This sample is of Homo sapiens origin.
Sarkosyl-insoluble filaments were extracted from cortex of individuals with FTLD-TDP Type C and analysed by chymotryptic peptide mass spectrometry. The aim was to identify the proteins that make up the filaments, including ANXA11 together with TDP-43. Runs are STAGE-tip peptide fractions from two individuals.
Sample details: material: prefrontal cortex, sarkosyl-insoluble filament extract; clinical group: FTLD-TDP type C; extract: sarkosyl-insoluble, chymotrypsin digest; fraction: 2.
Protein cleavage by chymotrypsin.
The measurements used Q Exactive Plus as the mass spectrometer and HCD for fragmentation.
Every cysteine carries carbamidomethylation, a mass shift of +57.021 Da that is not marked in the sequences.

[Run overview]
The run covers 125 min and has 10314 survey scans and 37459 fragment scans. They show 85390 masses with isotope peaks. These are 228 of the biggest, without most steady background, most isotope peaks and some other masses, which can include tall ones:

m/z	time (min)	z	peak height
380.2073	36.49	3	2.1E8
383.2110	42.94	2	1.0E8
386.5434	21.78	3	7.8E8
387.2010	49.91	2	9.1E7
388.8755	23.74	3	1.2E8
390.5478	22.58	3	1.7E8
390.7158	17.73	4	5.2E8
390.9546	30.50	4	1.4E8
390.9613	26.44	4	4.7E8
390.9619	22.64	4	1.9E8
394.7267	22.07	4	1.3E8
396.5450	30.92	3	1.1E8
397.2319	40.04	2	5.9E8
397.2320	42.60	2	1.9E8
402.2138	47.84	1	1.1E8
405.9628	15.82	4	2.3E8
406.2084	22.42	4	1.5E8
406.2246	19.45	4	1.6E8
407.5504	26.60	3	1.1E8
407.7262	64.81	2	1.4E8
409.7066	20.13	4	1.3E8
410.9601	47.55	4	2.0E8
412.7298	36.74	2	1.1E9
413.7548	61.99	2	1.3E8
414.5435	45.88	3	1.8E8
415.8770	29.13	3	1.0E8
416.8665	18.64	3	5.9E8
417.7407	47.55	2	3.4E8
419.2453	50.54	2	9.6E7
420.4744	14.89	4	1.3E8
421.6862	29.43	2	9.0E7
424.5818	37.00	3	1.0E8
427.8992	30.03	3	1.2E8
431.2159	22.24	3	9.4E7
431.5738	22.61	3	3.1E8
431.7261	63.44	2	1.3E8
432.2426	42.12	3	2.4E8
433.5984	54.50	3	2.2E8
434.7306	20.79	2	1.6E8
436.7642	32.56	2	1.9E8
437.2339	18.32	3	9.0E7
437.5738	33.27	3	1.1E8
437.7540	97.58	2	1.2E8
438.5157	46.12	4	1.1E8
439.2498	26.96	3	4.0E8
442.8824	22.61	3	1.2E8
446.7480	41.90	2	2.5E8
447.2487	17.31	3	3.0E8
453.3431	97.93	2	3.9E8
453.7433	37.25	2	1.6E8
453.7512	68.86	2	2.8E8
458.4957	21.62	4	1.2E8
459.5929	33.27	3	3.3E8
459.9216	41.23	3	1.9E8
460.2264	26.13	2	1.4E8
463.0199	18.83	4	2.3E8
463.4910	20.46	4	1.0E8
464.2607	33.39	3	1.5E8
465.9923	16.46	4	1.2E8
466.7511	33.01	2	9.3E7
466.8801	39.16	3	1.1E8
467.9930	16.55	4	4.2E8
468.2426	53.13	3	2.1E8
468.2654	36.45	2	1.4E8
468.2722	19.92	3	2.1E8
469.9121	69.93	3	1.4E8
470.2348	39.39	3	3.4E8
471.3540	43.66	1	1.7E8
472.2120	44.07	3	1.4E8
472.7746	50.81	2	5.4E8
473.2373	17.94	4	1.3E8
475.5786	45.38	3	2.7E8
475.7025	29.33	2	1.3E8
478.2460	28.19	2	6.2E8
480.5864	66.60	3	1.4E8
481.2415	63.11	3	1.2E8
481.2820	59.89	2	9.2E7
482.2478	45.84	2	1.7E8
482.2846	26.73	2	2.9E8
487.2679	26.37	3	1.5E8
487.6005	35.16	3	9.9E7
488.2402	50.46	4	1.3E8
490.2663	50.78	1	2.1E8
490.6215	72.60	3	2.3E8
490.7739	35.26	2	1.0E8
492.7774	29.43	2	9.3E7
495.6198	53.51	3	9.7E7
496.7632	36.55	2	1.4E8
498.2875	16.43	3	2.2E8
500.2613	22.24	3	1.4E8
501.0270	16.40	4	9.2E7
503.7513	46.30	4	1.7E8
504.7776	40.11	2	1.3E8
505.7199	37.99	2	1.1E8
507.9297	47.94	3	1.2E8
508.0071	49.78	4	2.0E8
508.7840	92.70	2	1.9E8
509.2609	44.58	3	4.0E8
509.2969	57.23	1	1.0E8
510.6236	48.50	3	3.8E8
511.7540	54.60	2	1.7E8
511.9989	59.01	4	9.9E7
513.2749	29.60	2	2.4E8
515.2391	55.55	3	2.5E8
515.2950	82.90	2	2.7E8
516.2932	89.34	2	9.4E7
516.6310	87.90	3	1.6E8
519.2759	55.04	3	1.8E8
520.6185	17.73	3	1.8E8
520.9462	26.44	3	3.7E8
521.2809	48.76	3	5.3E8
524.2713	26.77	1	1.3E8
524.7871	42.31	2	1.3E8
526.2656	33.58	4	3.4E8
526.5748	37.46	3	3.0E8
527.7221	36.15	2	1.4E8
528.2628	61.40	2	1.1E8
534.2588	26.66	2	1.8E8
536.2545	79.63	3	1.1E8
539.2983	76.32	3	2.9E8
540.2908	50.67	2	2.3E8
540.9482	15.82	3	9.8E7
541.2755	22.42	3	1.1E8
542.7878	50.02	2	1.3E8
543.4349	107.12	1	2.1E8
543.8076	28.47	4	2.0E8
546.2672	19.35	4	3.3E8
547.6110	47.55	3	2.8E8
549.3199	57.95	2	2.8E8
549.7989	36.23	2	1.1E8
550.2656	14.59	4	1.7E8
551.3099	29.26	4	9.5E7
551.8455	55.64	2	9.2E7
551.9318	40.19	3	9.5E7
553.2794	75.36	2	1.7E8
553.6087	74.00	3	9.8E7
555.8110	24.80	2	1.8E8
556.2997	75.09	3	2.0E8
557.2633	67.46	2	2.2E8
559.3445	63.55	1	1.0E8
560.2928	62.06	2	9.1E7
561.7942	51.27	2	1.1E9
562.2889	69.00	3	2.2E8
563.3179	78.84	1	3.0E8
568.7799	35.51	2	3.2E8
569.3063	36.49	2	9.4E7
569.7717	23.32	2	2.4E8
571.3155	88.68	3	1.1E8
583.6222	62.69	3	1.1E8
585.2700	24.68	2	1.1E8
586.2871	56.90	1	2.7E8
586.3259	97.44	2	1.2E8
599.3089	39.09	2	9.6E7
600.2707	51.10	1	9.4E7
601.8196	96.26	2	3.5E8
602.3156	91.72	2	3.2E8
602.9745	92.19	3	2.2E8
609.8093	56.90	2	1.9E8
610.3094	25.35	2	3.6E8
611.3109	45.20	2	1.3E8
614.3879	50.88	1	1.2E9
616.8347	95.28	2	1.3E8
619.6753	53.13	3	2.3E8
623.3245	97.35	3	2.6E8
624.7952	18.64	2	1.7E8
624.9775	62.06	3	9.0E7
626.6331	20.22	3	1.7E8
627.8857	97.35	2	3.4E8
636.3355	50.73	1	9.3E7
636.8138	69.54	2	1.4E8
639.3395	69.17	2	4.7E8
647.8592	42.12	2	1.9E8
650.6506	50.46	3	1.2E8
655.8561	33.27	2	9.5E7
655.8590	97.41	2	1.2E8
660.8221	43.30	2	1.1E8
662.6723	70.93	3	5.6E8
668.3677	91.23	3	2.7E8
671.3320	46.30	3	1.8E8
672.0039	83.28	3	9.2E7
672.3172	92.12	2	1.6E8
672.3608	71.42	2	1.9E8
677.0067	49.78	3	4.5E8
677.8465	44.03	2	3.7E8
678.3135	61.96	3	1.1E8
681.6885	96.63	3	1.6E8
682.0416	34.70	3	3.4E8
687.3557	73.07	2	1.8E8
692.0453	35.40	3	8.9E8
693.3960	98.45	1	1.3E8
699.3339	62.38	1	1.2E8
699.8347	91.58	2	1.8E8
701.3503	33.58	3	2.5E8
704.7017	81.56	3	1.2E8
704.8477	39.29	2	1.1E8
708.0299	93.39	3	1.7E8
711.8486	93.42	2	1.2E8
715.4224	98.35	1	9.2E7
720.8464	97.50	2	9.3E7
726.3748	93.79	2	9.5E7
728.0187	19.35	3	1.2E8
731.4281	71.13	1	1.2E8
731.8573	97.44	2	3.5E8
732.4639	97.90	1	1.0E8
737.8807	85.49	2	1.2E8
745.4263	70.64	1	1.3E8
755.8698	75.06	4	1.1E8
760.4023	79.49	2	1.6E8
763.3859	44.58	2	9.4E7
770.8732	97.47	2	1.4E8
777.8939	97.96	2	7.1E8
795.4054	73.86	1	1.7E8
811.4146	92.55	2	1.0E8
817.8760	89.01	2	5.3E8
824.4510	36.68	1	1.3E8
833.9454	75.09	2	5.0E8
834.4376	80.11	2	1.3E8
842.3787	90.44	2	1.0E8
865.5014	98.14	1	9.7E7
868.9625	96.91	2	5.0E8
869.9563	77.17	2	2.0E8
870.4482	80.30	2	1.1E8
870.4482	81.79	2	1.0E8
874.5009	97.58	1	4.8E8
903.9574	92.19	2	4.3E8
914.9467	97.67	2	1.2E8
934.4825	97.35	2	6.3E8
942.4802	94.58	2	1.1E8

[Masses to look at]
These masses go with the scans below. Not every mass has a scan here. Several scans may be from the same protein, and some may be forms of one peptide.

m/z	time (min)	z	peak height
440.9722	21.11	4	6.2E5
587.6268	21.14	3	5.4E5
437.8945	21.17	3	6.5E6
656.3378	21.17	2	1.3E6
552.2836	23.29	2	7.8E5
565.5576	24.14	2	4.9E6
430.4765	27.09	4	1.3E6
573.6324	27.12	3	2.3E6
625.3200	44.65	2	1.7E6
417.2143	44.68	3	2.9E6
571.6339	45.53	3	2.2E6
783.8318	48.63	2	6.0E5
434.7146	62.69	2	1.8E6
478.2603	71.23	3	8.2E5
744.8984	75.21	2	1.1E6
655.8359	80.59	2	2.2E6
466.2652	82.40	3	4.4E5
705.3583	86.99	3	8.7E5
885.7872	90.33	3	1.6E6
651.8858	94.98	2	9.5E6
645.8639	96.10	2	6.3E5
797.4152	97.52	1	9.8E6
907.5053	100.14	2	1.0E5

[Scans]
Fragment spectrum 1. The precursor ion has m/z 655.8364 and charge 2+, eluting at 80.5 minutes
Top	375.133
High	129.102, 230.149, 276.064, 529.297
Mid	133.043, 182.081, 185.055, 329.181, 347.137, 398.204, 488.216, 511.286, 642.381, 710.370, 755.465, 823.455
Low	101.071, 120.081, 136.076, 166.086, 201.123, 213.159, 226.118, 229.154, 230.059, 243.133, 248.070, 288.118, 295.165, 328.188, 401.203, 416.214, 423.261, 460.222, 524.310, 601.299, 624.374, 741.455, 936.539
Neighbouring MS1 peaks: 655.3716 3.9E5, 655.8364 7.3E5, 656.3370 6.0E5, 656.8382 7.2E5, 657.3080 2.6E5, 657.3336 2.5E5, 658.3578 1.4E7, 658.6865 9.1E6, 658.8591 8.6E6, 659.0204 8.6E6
Peptide candidates: {"CDVLIGETKIY": 0.99}
Source protein: Auxilin (DNAJC6, O75061)
Annotated peaks:
y1 182.081
y2 295.165
y3 423.261
y4 524.310
y6 710.370
y7 823.455
y8 936.539
b2 276.064
b3 375.133
b4 488.216
b5 601.299
a1 133.043
a2 248.070
a3 347.137
a4 460.222
internal-VL 213.159
internal-TK 230.149
internal-GET 288.118
internal-DVL 328.188
internal-IGET 401.203
internal-GETK 416.214
imm(Y) 136.076

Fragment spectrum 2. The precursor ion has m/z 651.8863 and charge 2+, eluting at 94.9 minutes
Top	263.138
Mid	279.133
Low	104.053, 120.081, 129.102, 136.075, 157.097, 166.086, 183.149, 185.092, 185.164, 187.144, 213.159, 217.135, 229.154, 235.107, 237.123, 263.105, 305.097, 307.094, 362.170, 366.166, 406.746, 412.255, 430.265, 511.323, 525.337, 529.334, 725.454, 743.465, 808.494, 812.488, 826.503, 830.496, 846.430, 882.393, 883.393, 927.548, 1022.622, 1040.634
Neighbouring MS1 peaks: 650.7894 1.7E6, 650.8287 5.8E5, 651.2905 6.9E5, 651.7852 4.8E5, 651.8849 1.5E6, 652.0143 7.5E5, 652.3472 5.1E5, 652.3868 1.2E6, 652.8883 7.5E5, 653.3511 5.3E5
Peptide candidates: {"TIKSITVSPIPF": 0.99}
Source protein: Auxilin (DNAJC6, O75061)
Annotated peaks:
y1 166.086
y2 263.138
b4 430.265
b7 743.465
b8 830.496
b9 927.548
b10 1040.634
b4-H2O 412.255
b5-H2O 525.337
b7-H2O 725.454
b8-H2O 812.488
b8-H2O(2+) 406.746
b10-H2O 1022.622
a2 187.144
internal-SP-CO 157.097
internal-SP 185.092
imm(F) 120.081

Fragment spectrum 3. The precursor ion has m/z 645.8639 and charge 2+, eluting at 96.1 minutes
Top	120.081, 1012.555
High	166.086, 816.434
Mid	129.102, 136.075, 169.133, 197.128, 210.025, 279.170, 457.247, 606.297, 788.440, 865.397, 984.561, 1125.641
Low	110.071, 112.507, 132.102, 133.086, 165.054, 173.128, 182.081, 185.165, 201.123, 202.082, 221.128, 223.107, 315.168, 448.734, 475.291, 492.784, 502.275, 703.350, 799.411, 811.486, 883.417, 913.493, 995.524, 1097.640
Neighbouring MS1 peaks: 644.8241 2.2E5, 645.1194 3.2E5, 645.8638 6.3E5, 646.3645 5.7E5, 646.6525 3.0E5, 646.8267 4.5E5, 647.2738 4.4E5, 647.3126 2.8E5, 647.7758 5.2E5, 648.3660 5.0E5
Peptide candidates: {"NSLGPHPIPVIF": 0.99}
Source protein: Exostosin-like 2 (EXTL2, Q9UBQ6)
Annotated peaks:
y1 166.086
y2 279.170
y4 475.291
b2 202.082
b3 315.168
b6 606.297
b7 703.350
b8 816.434
b9 913.493
b9(2+) 457.247
b10 1012.555
b11 1125.641
b8-NH3 799.411
b9-NH3(2+) 448.734
b10-NH3 995.524
a8 788.440
a10 984.561
a11 1097.640
internal-PV-CO 169.133
internal-SL-CO 173.128
internal-PV 197.128
internal-SL 201.123
imm(H) 110.071
imm(F) 120.081

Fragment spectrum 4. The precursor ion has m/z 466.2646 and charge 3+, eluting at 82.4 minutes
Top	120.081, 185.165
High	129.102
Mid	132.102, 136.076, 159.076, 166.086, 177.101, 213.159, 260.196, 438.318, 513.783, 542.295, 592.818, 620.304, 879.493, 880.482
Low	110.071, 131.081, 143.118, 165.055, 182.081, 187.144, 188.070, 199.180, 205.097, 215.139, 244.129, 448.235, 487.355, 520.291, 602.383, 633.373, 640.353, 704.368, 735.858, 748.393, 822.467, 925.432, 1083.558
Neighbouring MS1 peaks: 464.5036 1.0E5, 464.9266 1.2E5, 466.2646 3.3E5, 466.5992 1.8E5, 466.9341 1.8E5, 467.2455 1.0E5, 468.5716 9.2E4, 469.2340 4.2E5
Peptide candidates: {"VLTGFGGYDKVKL": 0.99}
Source protein: Synaptic vesicle membrane protein VAT-1 homolog (VAT1, Q99536)
Annotated peaks:
y1 132.102
y2 260.196
y4 487.355
y5 602.383
y7 822.467
y8 879.493
y9(2+) 513.783
y10(2+) 542.295
y11(2+) 592.818
b2 213.159
y12-H2O(2+) 640.353
a2 185.165
internal-TG-CO 131.081
internal-TG 159.076
internal-GF-CO 177.101
internal-LT-CO 187.144
internal-GF 205.097
internal-LT 215.139
internal-DK 244.129
imm(F) 120.081
imm(Y) 136.076

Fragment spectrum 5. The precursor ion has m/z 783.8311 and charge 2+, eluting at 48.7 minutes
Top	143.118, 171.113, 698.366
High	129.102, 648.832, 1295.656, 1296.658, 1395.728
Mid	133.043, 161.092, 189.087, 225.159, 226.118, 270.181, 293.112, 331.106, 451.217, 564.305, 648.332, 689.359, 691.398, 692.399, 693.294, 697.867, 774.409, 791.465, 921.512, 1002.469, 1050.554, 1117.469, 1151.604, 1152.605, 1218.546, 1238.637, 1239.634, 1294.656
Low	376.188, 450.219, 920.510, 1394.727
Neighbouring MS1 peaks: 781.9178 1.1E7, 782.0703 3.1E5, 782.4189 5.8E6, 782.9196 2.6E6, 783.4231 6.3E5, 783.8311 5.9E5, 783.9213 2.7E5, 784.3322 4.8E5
Peptide candidates: {"STCTDFERMKEY": 0.90}
Source protein: Auxilin (DNAJC6, O75061)
Annotated peaks:
y7 1002.469
y9 1218.546
b2 189.087
b11(2+) 693.294
y2-H2O 293.112
b3-H2O 331.106
a2 161.092
imm(C(cam)) 133.043

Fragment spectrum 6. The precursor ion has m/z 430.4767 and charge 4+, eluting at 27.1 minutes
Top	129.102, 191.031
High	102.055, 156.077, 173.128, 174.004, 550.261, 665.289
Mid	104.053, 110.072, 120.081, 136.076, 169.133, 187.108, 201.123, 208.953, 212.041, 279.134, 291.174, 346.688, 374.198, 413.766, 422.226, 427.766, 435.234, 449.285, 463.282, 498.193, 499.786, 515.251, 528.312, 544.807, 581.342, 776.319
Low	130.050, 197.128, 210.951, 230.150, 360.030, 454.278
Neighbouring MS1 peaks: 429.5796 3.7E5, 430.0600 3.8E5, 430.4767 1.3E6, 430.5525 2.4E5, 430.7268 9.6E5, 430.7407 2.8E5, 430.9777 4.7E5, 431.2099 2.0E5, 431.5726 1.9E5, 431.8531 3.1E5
Peptide candidates: {"LRQKSIGAAEDDRPY": 0.90}
Source protein: SH3 and multiple ankyrin repeat domains protein 1 (SHANK1, Q9Y566)
Annotated peaks:
y2 279.134
y3 435.234
y4 550.261
y5 665.289
b8(2+) 427.766
b9(2+) 463.282
y6-H2O 776.319
b9-H2O(2+) 454.278
imm(E) 102.055
imm(Y) 136.076

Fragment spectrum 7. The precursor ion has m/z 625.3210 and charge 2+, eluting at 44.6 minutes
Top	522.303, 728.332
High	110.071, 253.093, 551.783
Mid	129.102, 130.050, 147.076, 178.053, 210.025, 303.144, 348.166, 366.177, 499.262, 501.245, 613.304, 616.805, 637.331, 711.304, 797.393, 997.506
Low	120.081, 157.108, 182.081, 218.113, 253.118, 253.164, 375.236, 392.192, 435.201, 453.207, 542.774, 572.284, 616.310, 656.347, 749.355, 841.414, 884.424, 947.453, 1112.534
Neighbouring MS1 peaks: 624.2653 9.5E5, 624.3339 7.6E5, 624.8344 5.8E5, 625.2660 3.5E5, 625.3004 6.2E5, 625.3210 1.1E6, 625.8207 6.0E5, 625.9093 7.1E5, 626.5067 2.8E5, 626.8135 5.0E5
Peptide candidates: {"RNQVDDIRSF": 0.90}
Source protein: Auxilin (DNAJC6, O75061)
Annotated peaks:
y2 253.118
y4 522.303
y5 637.331
b5 613.304
b6 728.332
b7 841.414
b8(2+) 499.262
b9(2+) 542.774
y3-NH3 392.192
b6-NH3 711.304
prec-H2O(2+) 616.310
prec-NH3(2+) 616.805
imm(F) 120.081

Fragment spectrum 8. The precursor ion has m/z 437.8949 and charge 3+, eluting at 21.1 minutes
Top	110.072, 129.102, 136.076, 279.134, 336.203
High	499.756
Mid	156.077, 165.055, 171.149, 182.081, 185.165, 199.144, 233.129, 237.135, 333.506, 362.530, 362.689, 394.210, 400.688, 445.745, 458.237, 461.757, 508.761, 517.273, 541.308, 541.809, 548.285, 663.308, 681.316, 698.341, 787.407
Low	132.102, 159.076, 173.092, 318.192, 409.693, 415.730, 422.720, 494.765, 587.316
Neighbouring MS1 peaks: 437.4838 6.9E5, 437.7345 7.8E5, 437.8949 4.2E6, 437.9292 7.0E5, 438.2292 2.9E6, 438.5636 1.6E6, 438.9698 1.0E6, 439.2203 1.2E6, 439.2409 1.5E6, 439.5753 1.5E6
Peptide candidates: {"VVHPDKATGQPY": 0.90}
Source protein: Auxilin (DNAJC6, O75061)
Annotated peaks:
y1 182.081
y2 279.134
b2 199.144
b3 336.203
b5 548.285
b10(2+) 517.273
b3-H2O 318.192
b8-H2O(2+) 415.730
b10-NH3(2+) 508.761
a2 171.149
internal-TG 159.076
internal-AT 173.092
internal-VH 237.135
imm(H) 110.072
imm(Y) 136.076

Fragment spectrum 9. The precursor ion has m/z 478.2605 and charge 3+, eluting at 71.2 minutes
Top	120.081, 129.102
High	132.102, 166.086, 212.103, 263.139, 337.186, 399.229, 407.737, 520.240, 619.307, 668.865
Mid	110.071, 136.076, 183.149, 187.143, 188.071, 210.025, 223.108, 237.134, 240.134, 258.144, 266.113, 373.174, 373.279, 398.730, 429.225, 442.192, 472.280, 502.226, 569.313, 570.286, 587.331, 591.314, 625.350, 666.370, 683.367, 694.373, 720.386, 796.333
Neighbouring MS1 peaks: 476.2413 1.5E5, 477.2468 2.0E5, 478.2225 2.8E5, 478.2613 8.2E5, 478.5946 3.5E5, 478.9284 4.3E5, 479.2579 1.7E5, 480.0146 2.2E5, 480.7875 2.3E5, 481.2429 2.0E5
Peptide candidates: {"KEDFVPNTEKIL": 0.99}
Source protein: Small integral membrane protein 26 (SMIM26, A0A096LP01)
Annotated peaks:
y1 132.102
y3 373.279
y3(2+) 187.143
y7(2+) 407.737
b2 258.144
b3 373.174
b4 520.240
b5 619.307
y7-H2O(2+) 398.730
y7-NH3(2+) 399.229
b2-H2O 240.134
b4-H2O 502.226
a5 591.314
internal-PNTE 442.192
internal-PNTEK 570.286
internal-PNTEKI 683.367
imm(F) 120.081

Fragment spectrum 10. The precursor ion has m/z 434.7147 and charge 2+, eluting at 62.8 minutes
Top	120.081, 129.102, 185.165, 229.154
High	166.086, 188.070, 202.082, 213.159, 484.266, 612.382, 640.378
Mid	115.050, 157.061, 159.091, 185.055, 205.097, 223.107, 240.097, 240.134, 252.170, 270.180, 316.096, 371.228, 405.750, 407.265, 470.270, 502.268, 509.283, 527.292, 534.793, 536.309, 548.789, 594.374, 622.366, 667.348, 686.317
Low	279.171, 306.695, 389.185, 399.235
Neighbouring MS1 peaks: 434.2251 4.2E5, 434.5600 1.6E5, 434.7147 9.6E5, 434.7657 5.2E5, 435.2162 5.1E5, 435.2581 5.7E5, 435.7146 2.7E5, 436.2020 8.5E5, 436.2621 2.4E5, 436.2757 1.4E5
Peptide candidates: {"SNMEKLF": 0.99}
Source protein: Inositol monophosphatase 1 (IMPA1, P29218)
Annotated peaks:
y1 166.086
y2 279.171
y3 407.265
y4 536.309
y5 667.348
b2 202.082
b2-NH3 185.055
b3-NH3 316.096
b6-NH3 686.317
internal-EKL 371.228
internal-MEK 389.185
internal-MEKL 502.268
imm(F) 120.081

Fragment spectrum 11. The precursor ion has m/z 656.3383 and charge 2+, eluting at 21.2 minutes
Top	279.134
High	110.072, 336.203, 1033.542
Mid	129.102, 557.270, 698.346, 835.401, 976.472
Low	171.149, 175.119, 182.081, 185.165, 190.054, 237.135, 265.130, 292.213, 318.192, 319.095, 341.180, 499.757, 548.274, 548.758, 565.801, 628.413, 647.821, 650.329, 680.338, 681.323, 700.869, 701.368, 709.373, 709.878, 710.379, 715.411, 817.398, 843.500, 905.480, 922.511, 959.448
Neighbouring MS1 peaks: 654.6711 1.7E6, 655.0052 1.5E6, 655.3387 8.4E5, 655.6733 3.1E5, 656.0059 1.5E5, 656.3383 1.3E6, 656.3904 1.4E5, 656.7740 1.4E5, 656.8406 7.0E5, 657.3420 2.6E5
Same neutral mass as scan 8, at another charge and at about the same time. The peaks in common include that scan's b3, y1 and y2.
Peptide candidates: {"VVHPDKATGQPY": 0.99}
Source protein: Auxilin (DNAJC6, O75061)
Annotated peaks:
y1 182.081
y2 279.134
y9 976.472
y10(2+) 557.270
b3 336.203
b9 905.480
b10 1033.542
b11(2+) 565.801
y9-NH3 959.448
y10-NH3(2+) 548.758
b3-H2O 318.192
a2 171.149
prec-NH3(2+) 647.821
internal-VH 237.135
internal-PDK 341.180
imm(H) 110.072

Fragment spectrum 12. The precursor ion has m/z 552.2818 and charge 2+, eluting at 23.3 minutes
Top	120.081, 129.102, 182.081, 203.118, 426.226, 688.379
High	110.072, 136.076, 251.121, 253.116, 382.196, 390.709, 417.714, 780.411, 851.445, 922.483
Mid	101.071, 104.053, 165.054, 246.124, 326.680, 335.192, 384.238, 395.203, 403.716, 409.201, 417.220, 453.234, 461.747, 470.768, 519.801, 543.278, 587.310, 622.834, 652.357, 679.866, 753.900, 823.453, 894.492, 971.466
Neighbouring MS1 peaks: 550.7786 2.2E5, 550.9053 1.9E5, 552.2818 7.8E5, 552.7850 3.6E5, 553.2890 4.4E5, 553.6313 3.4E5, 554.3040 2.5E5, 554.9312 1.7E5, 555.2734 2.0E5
Peptide candidates: {"LRNPGNQAAY": 0.99}
Source protein: Vinculin (VCL, P18206)
Annotated peaks:
y1 182.081
y2 253.116
b3 384.238
b6 652.357
b6(2+) 326.680
b7 780.411
b7(2+) 390.709
b8 851.445
b8(2+) 426.226
b9 922.483
b9(2+) 461.747
b7-NH3(2+) 382.196
b8-H2O(2+) 417.220
b8-NH3(2+) 417.714
b9-NH3(2+) 453.234
a8 823.453
a9 894.492
prec-H2O(2+) 543.278
imm(Q) 101.071
imm(Y) 136.076

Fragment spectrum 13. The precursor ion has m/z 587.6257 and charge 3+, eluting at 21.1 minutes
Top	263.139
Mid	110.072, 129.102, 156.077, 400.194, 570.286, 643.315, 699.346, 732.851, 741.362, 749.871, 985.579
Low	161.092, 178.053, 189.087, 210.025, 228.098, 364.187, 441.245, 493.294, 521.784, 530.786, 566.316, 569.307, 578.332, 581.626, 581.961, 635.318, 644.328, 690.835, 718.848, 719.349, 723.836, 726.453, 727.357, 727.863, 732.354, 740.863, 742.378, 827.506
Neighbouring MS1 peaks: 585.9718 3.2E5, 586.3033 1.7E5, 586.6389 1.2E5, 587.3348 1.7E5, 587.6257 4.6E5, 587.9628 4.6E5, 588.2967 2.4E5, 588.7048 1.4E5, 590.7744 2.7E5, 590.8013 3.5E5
Peptide candidates: {"RGADKDVKNNNGQTPF": 0.90}
Source protein: SH3 and multiple ankyrin repeat domains protein 1 (SHANK1, Q9Y566)
Annotated peaks:
y2 263.139
y3 364.187
b4 400.194
b6 643.315
b7 742.378
b12(2+) 635.318
b13(2+) 699.346
b14(2+) 749.871
b13-NH3(2+) 690.835
b14-H2O(2+) 740.863
b14-NH3(2+) 741.362
prec-H2O(3+) 581.626
prec-H2O(3+) M+1 581.961

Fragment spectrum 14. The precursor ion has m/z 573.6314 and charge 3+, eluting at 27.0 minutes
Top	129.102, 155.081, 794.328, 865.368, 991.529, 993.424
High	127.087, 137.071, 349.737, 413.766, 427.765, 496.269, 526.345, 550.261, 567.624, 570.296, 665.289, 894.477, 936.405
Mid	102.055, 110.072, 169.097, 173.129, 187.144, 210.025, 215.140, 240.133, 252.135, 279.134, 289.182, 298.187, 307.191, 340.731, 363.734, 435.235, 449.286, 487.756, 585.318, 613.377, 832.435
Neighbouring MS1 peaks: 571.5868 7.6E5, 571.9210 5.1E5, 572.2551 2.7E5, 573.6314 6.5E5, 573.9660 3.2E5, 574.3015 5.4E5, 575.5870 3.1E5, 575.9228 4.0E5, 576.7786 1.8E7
The same neutral mass as scan 6, in a different charge state and at about the same time. The peaks in common include that scan's b8(2+), y2, y3, y4 and y5.
Peptide candidates: {"LRQKSIGAAEDDRPY": 0.99}
Source protein: SH3 and multiple ankyrin repeat domains protein 1 (SHANK1, Q9Y566)
Annotated peaks:
y2 279.134
y3 435.235
y4 550.261
y5 665.289
y6 794.328
y7 865.368
y8 936.405
y9 993.424
b4 526.345
b5 613.377
b5(2+) 307.191
b6(2+) 363.734
b8(2+) 427.765
b11(2+) 585.318
b2-NH3(2+) 127.087
b5-H2O(2+) 298.187
prec-H2O(3+) 567.624
imm(E) 102.055

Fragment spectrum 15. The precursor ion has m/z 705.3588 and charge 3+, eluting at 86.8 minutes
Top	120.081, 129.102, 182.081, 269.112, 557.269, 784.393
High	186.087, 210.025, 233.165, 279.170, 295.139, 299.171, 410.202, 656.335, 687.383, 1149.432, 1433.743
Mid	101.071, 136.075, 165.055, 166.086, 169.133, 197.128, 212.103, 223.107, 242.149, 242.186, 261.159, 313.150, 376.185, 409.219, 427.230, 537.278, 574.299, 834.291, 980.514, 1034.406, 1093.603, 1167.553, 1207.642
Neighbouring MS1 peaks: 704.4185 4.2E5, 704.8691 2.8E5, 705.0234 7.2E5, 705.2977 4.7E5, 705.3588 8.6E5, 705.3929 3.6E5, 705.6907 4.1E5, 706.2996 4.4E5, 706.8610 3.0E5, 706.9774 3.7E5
Peptide candidates: unidentified

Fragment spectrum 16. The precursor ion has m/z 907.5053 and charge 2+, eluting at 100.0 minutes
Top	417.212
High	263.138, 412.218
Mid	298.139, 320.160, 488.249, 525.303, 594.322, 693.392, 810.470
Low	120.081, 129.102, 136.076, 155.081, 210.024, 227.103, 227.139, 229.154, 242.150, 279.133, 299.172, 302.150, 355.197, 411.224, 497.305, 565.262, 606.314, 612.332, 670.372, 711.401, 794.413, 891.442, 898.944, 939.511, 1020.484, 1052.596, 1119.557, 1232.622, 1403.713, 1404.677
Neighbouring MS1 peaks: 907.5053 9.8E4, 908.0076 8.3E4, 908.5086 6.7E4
Peptide candidates: unidentified

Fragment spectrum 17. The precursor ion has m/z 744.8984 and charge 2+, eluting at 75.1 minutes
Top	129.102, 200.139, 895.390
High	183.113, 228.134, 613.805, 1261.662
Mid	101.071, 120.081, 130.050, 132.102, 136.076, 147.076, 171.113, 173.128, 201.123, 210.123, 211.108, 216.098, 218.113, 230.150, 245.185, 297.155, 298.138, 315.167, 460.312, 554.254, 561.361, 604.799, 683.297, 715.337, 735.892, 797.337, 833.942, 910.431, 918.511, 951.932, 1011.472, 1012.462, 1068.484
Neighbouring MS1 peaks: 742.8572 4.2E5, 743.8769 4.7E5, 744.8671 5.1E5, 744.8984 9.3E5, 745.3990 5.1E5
Peptide candidates: {"QVSQQEDITKSLL": 0.99}
Source protein: Inositol monophosphatase 1 (IMPA1, P29218)
Annotated peaks:
y1 132.102
y2 245.185
y4 460.312
y5 561.361
y8 918.511
y11 1261.662
b2 228.134
b3 315.167
b2-H2O 210.123
b2-NH3 211.108
b3-H2O 297.155
b3-NH3 298.138
b5-NH3 554.254
b6-NH3 683.297
b7-H2O 797.337
b8-H2O 910.431
b9-H2O 1011.472
b9-NH3 1012.462
b11-H2O(2+) 613.805
a1 101.071
a2 200.139
prec-H2O(2+) 735.892
internal-SL-CO 173.128
internal-SL-H2O 183.113
internal-SL 201.123
internal-SQ 216.098
internal-TK 230.150

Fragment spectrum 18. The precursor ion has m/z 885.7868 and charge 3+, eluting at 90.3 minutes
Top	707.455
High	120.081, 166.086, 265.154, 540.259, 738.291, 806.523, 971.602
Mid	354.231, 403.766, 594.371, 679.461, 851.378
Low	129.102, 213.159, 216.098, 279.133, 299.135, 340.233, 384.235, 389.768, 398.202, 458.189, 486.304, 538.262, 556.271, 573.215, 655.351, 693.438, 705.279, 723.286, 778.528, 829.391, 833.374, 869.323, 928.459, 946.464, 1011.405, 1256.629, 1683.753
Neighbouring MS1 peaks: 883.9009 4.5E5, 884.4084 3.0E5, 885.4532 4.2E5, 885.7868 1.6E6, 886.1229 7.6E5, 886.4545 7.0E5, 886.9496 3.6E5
Peptide candidates: unknown

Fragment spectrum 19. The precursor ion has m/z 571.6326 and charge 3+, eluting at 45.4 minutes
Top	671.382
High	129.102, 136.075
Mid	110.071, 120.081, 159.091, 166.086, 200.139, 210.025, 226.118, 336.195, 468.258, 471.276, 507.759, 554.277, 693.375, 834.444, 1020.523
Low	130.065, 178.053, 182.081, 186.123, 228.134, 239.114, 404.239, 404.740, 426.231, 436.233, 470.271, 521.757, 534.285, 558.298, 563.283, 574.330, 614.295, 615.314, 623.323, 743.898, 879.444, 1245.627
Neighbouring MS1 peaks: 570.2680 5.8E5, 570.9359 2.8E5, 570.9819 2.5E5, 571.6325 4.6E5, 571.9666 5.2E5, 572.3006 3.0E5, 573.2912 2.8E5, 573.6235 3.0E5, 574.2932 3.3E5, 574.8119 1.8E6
Peptide candidates: {"TKTHPQWYPARQSL": 0.90}
Source protein: Very-long-chain enoyl-CoA reductase (TECR, Q9NZ01)
Annotated peaks:
y5 574.330
y6 671.382
y6(2+) 336.195
y7 834.444
y8 1020.523
y10 1245.627
y10(2+) 623.323
b4 468.258
b6 693.375
b7 879.444
b8(2+) 521.757
b4-NH3(2+) 226.118
internal-TH 239.114
imm(H) 110.071
imm(Y) 136.075
imm(W) 159.091

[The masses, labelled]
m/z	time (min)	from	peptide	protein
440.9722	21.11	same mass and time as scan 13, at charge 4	RGADKDVKNNNGQTPF	SHANK1
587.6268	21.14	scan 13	RGADKDVKNNNGQTPF	SHANK1
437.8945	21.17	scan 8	VVHPDKATGQPY	DNAJC6
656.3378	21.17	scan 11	VVHPDKATGQPY	DNAJC6
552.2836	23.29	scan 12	LRNPGNQAAY	VCL
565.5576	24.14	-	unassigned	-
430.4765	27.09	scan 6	LRQKSIGAAEDDRPY	SHANK1
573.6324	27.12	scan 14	LRQKSIGAAEDDRPY	SHANK1
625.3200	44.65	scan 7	RNQVDDIRSF	DNAJC6
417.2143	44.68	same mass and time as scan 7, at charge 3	RNQVDDIRSF	DNAJC6
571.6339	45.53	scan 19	TKTHPQWYPARQSL	TECR
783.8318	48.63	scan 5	STCTDFERMKEY	DNAJC6
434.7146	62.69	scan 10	SNMEKLF	IMPA1
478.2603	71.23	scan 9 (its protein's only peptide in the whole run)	KEDFVPNTEKIL	SMIM26 (rests on one peptide)
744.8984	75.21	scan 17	QVSQQEDITKSLL	IMPA1
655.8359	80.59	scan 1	CDVLIGETKIY	DNAJC6
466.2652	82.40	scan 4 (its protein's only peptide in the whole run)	VLTGFGGYDKVKL	VAT1 (rests on one peptide)
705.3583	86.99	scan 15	unassigned	-
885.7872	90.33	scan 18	unassigned	-
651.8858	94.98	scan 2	TIKSITVSPIPF	DNAJC6
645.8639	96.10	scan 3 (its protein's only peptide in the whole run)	NSLGPHPIPVIF	EXTL2 (rests on one peptide)
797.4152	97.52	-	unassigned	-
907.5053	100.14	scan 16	unassigned	-

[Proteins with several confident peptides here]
- Scans 1, 2, 5, 7, 8 and 11: 5 peptides of Auxilin (DNAJC6, O75061). These scans cover residues 88-97, 232-243, 255-277 and 875-886 of its 913 residues.
- Scans 6, 13 and 14: 2 peptides of SH3 and multiple ankyrin repeat domains protein 1 (SHANK1, Q9Y566). These scans cover residues 369-384 and 886-900 of its 2161 residues.
- Scans 10 and 17: 2 peptides of Inositol monophosphatase 1 (IMPA1, P29218). These scans cover residues 147-159 and 177-183 of its 277 residues.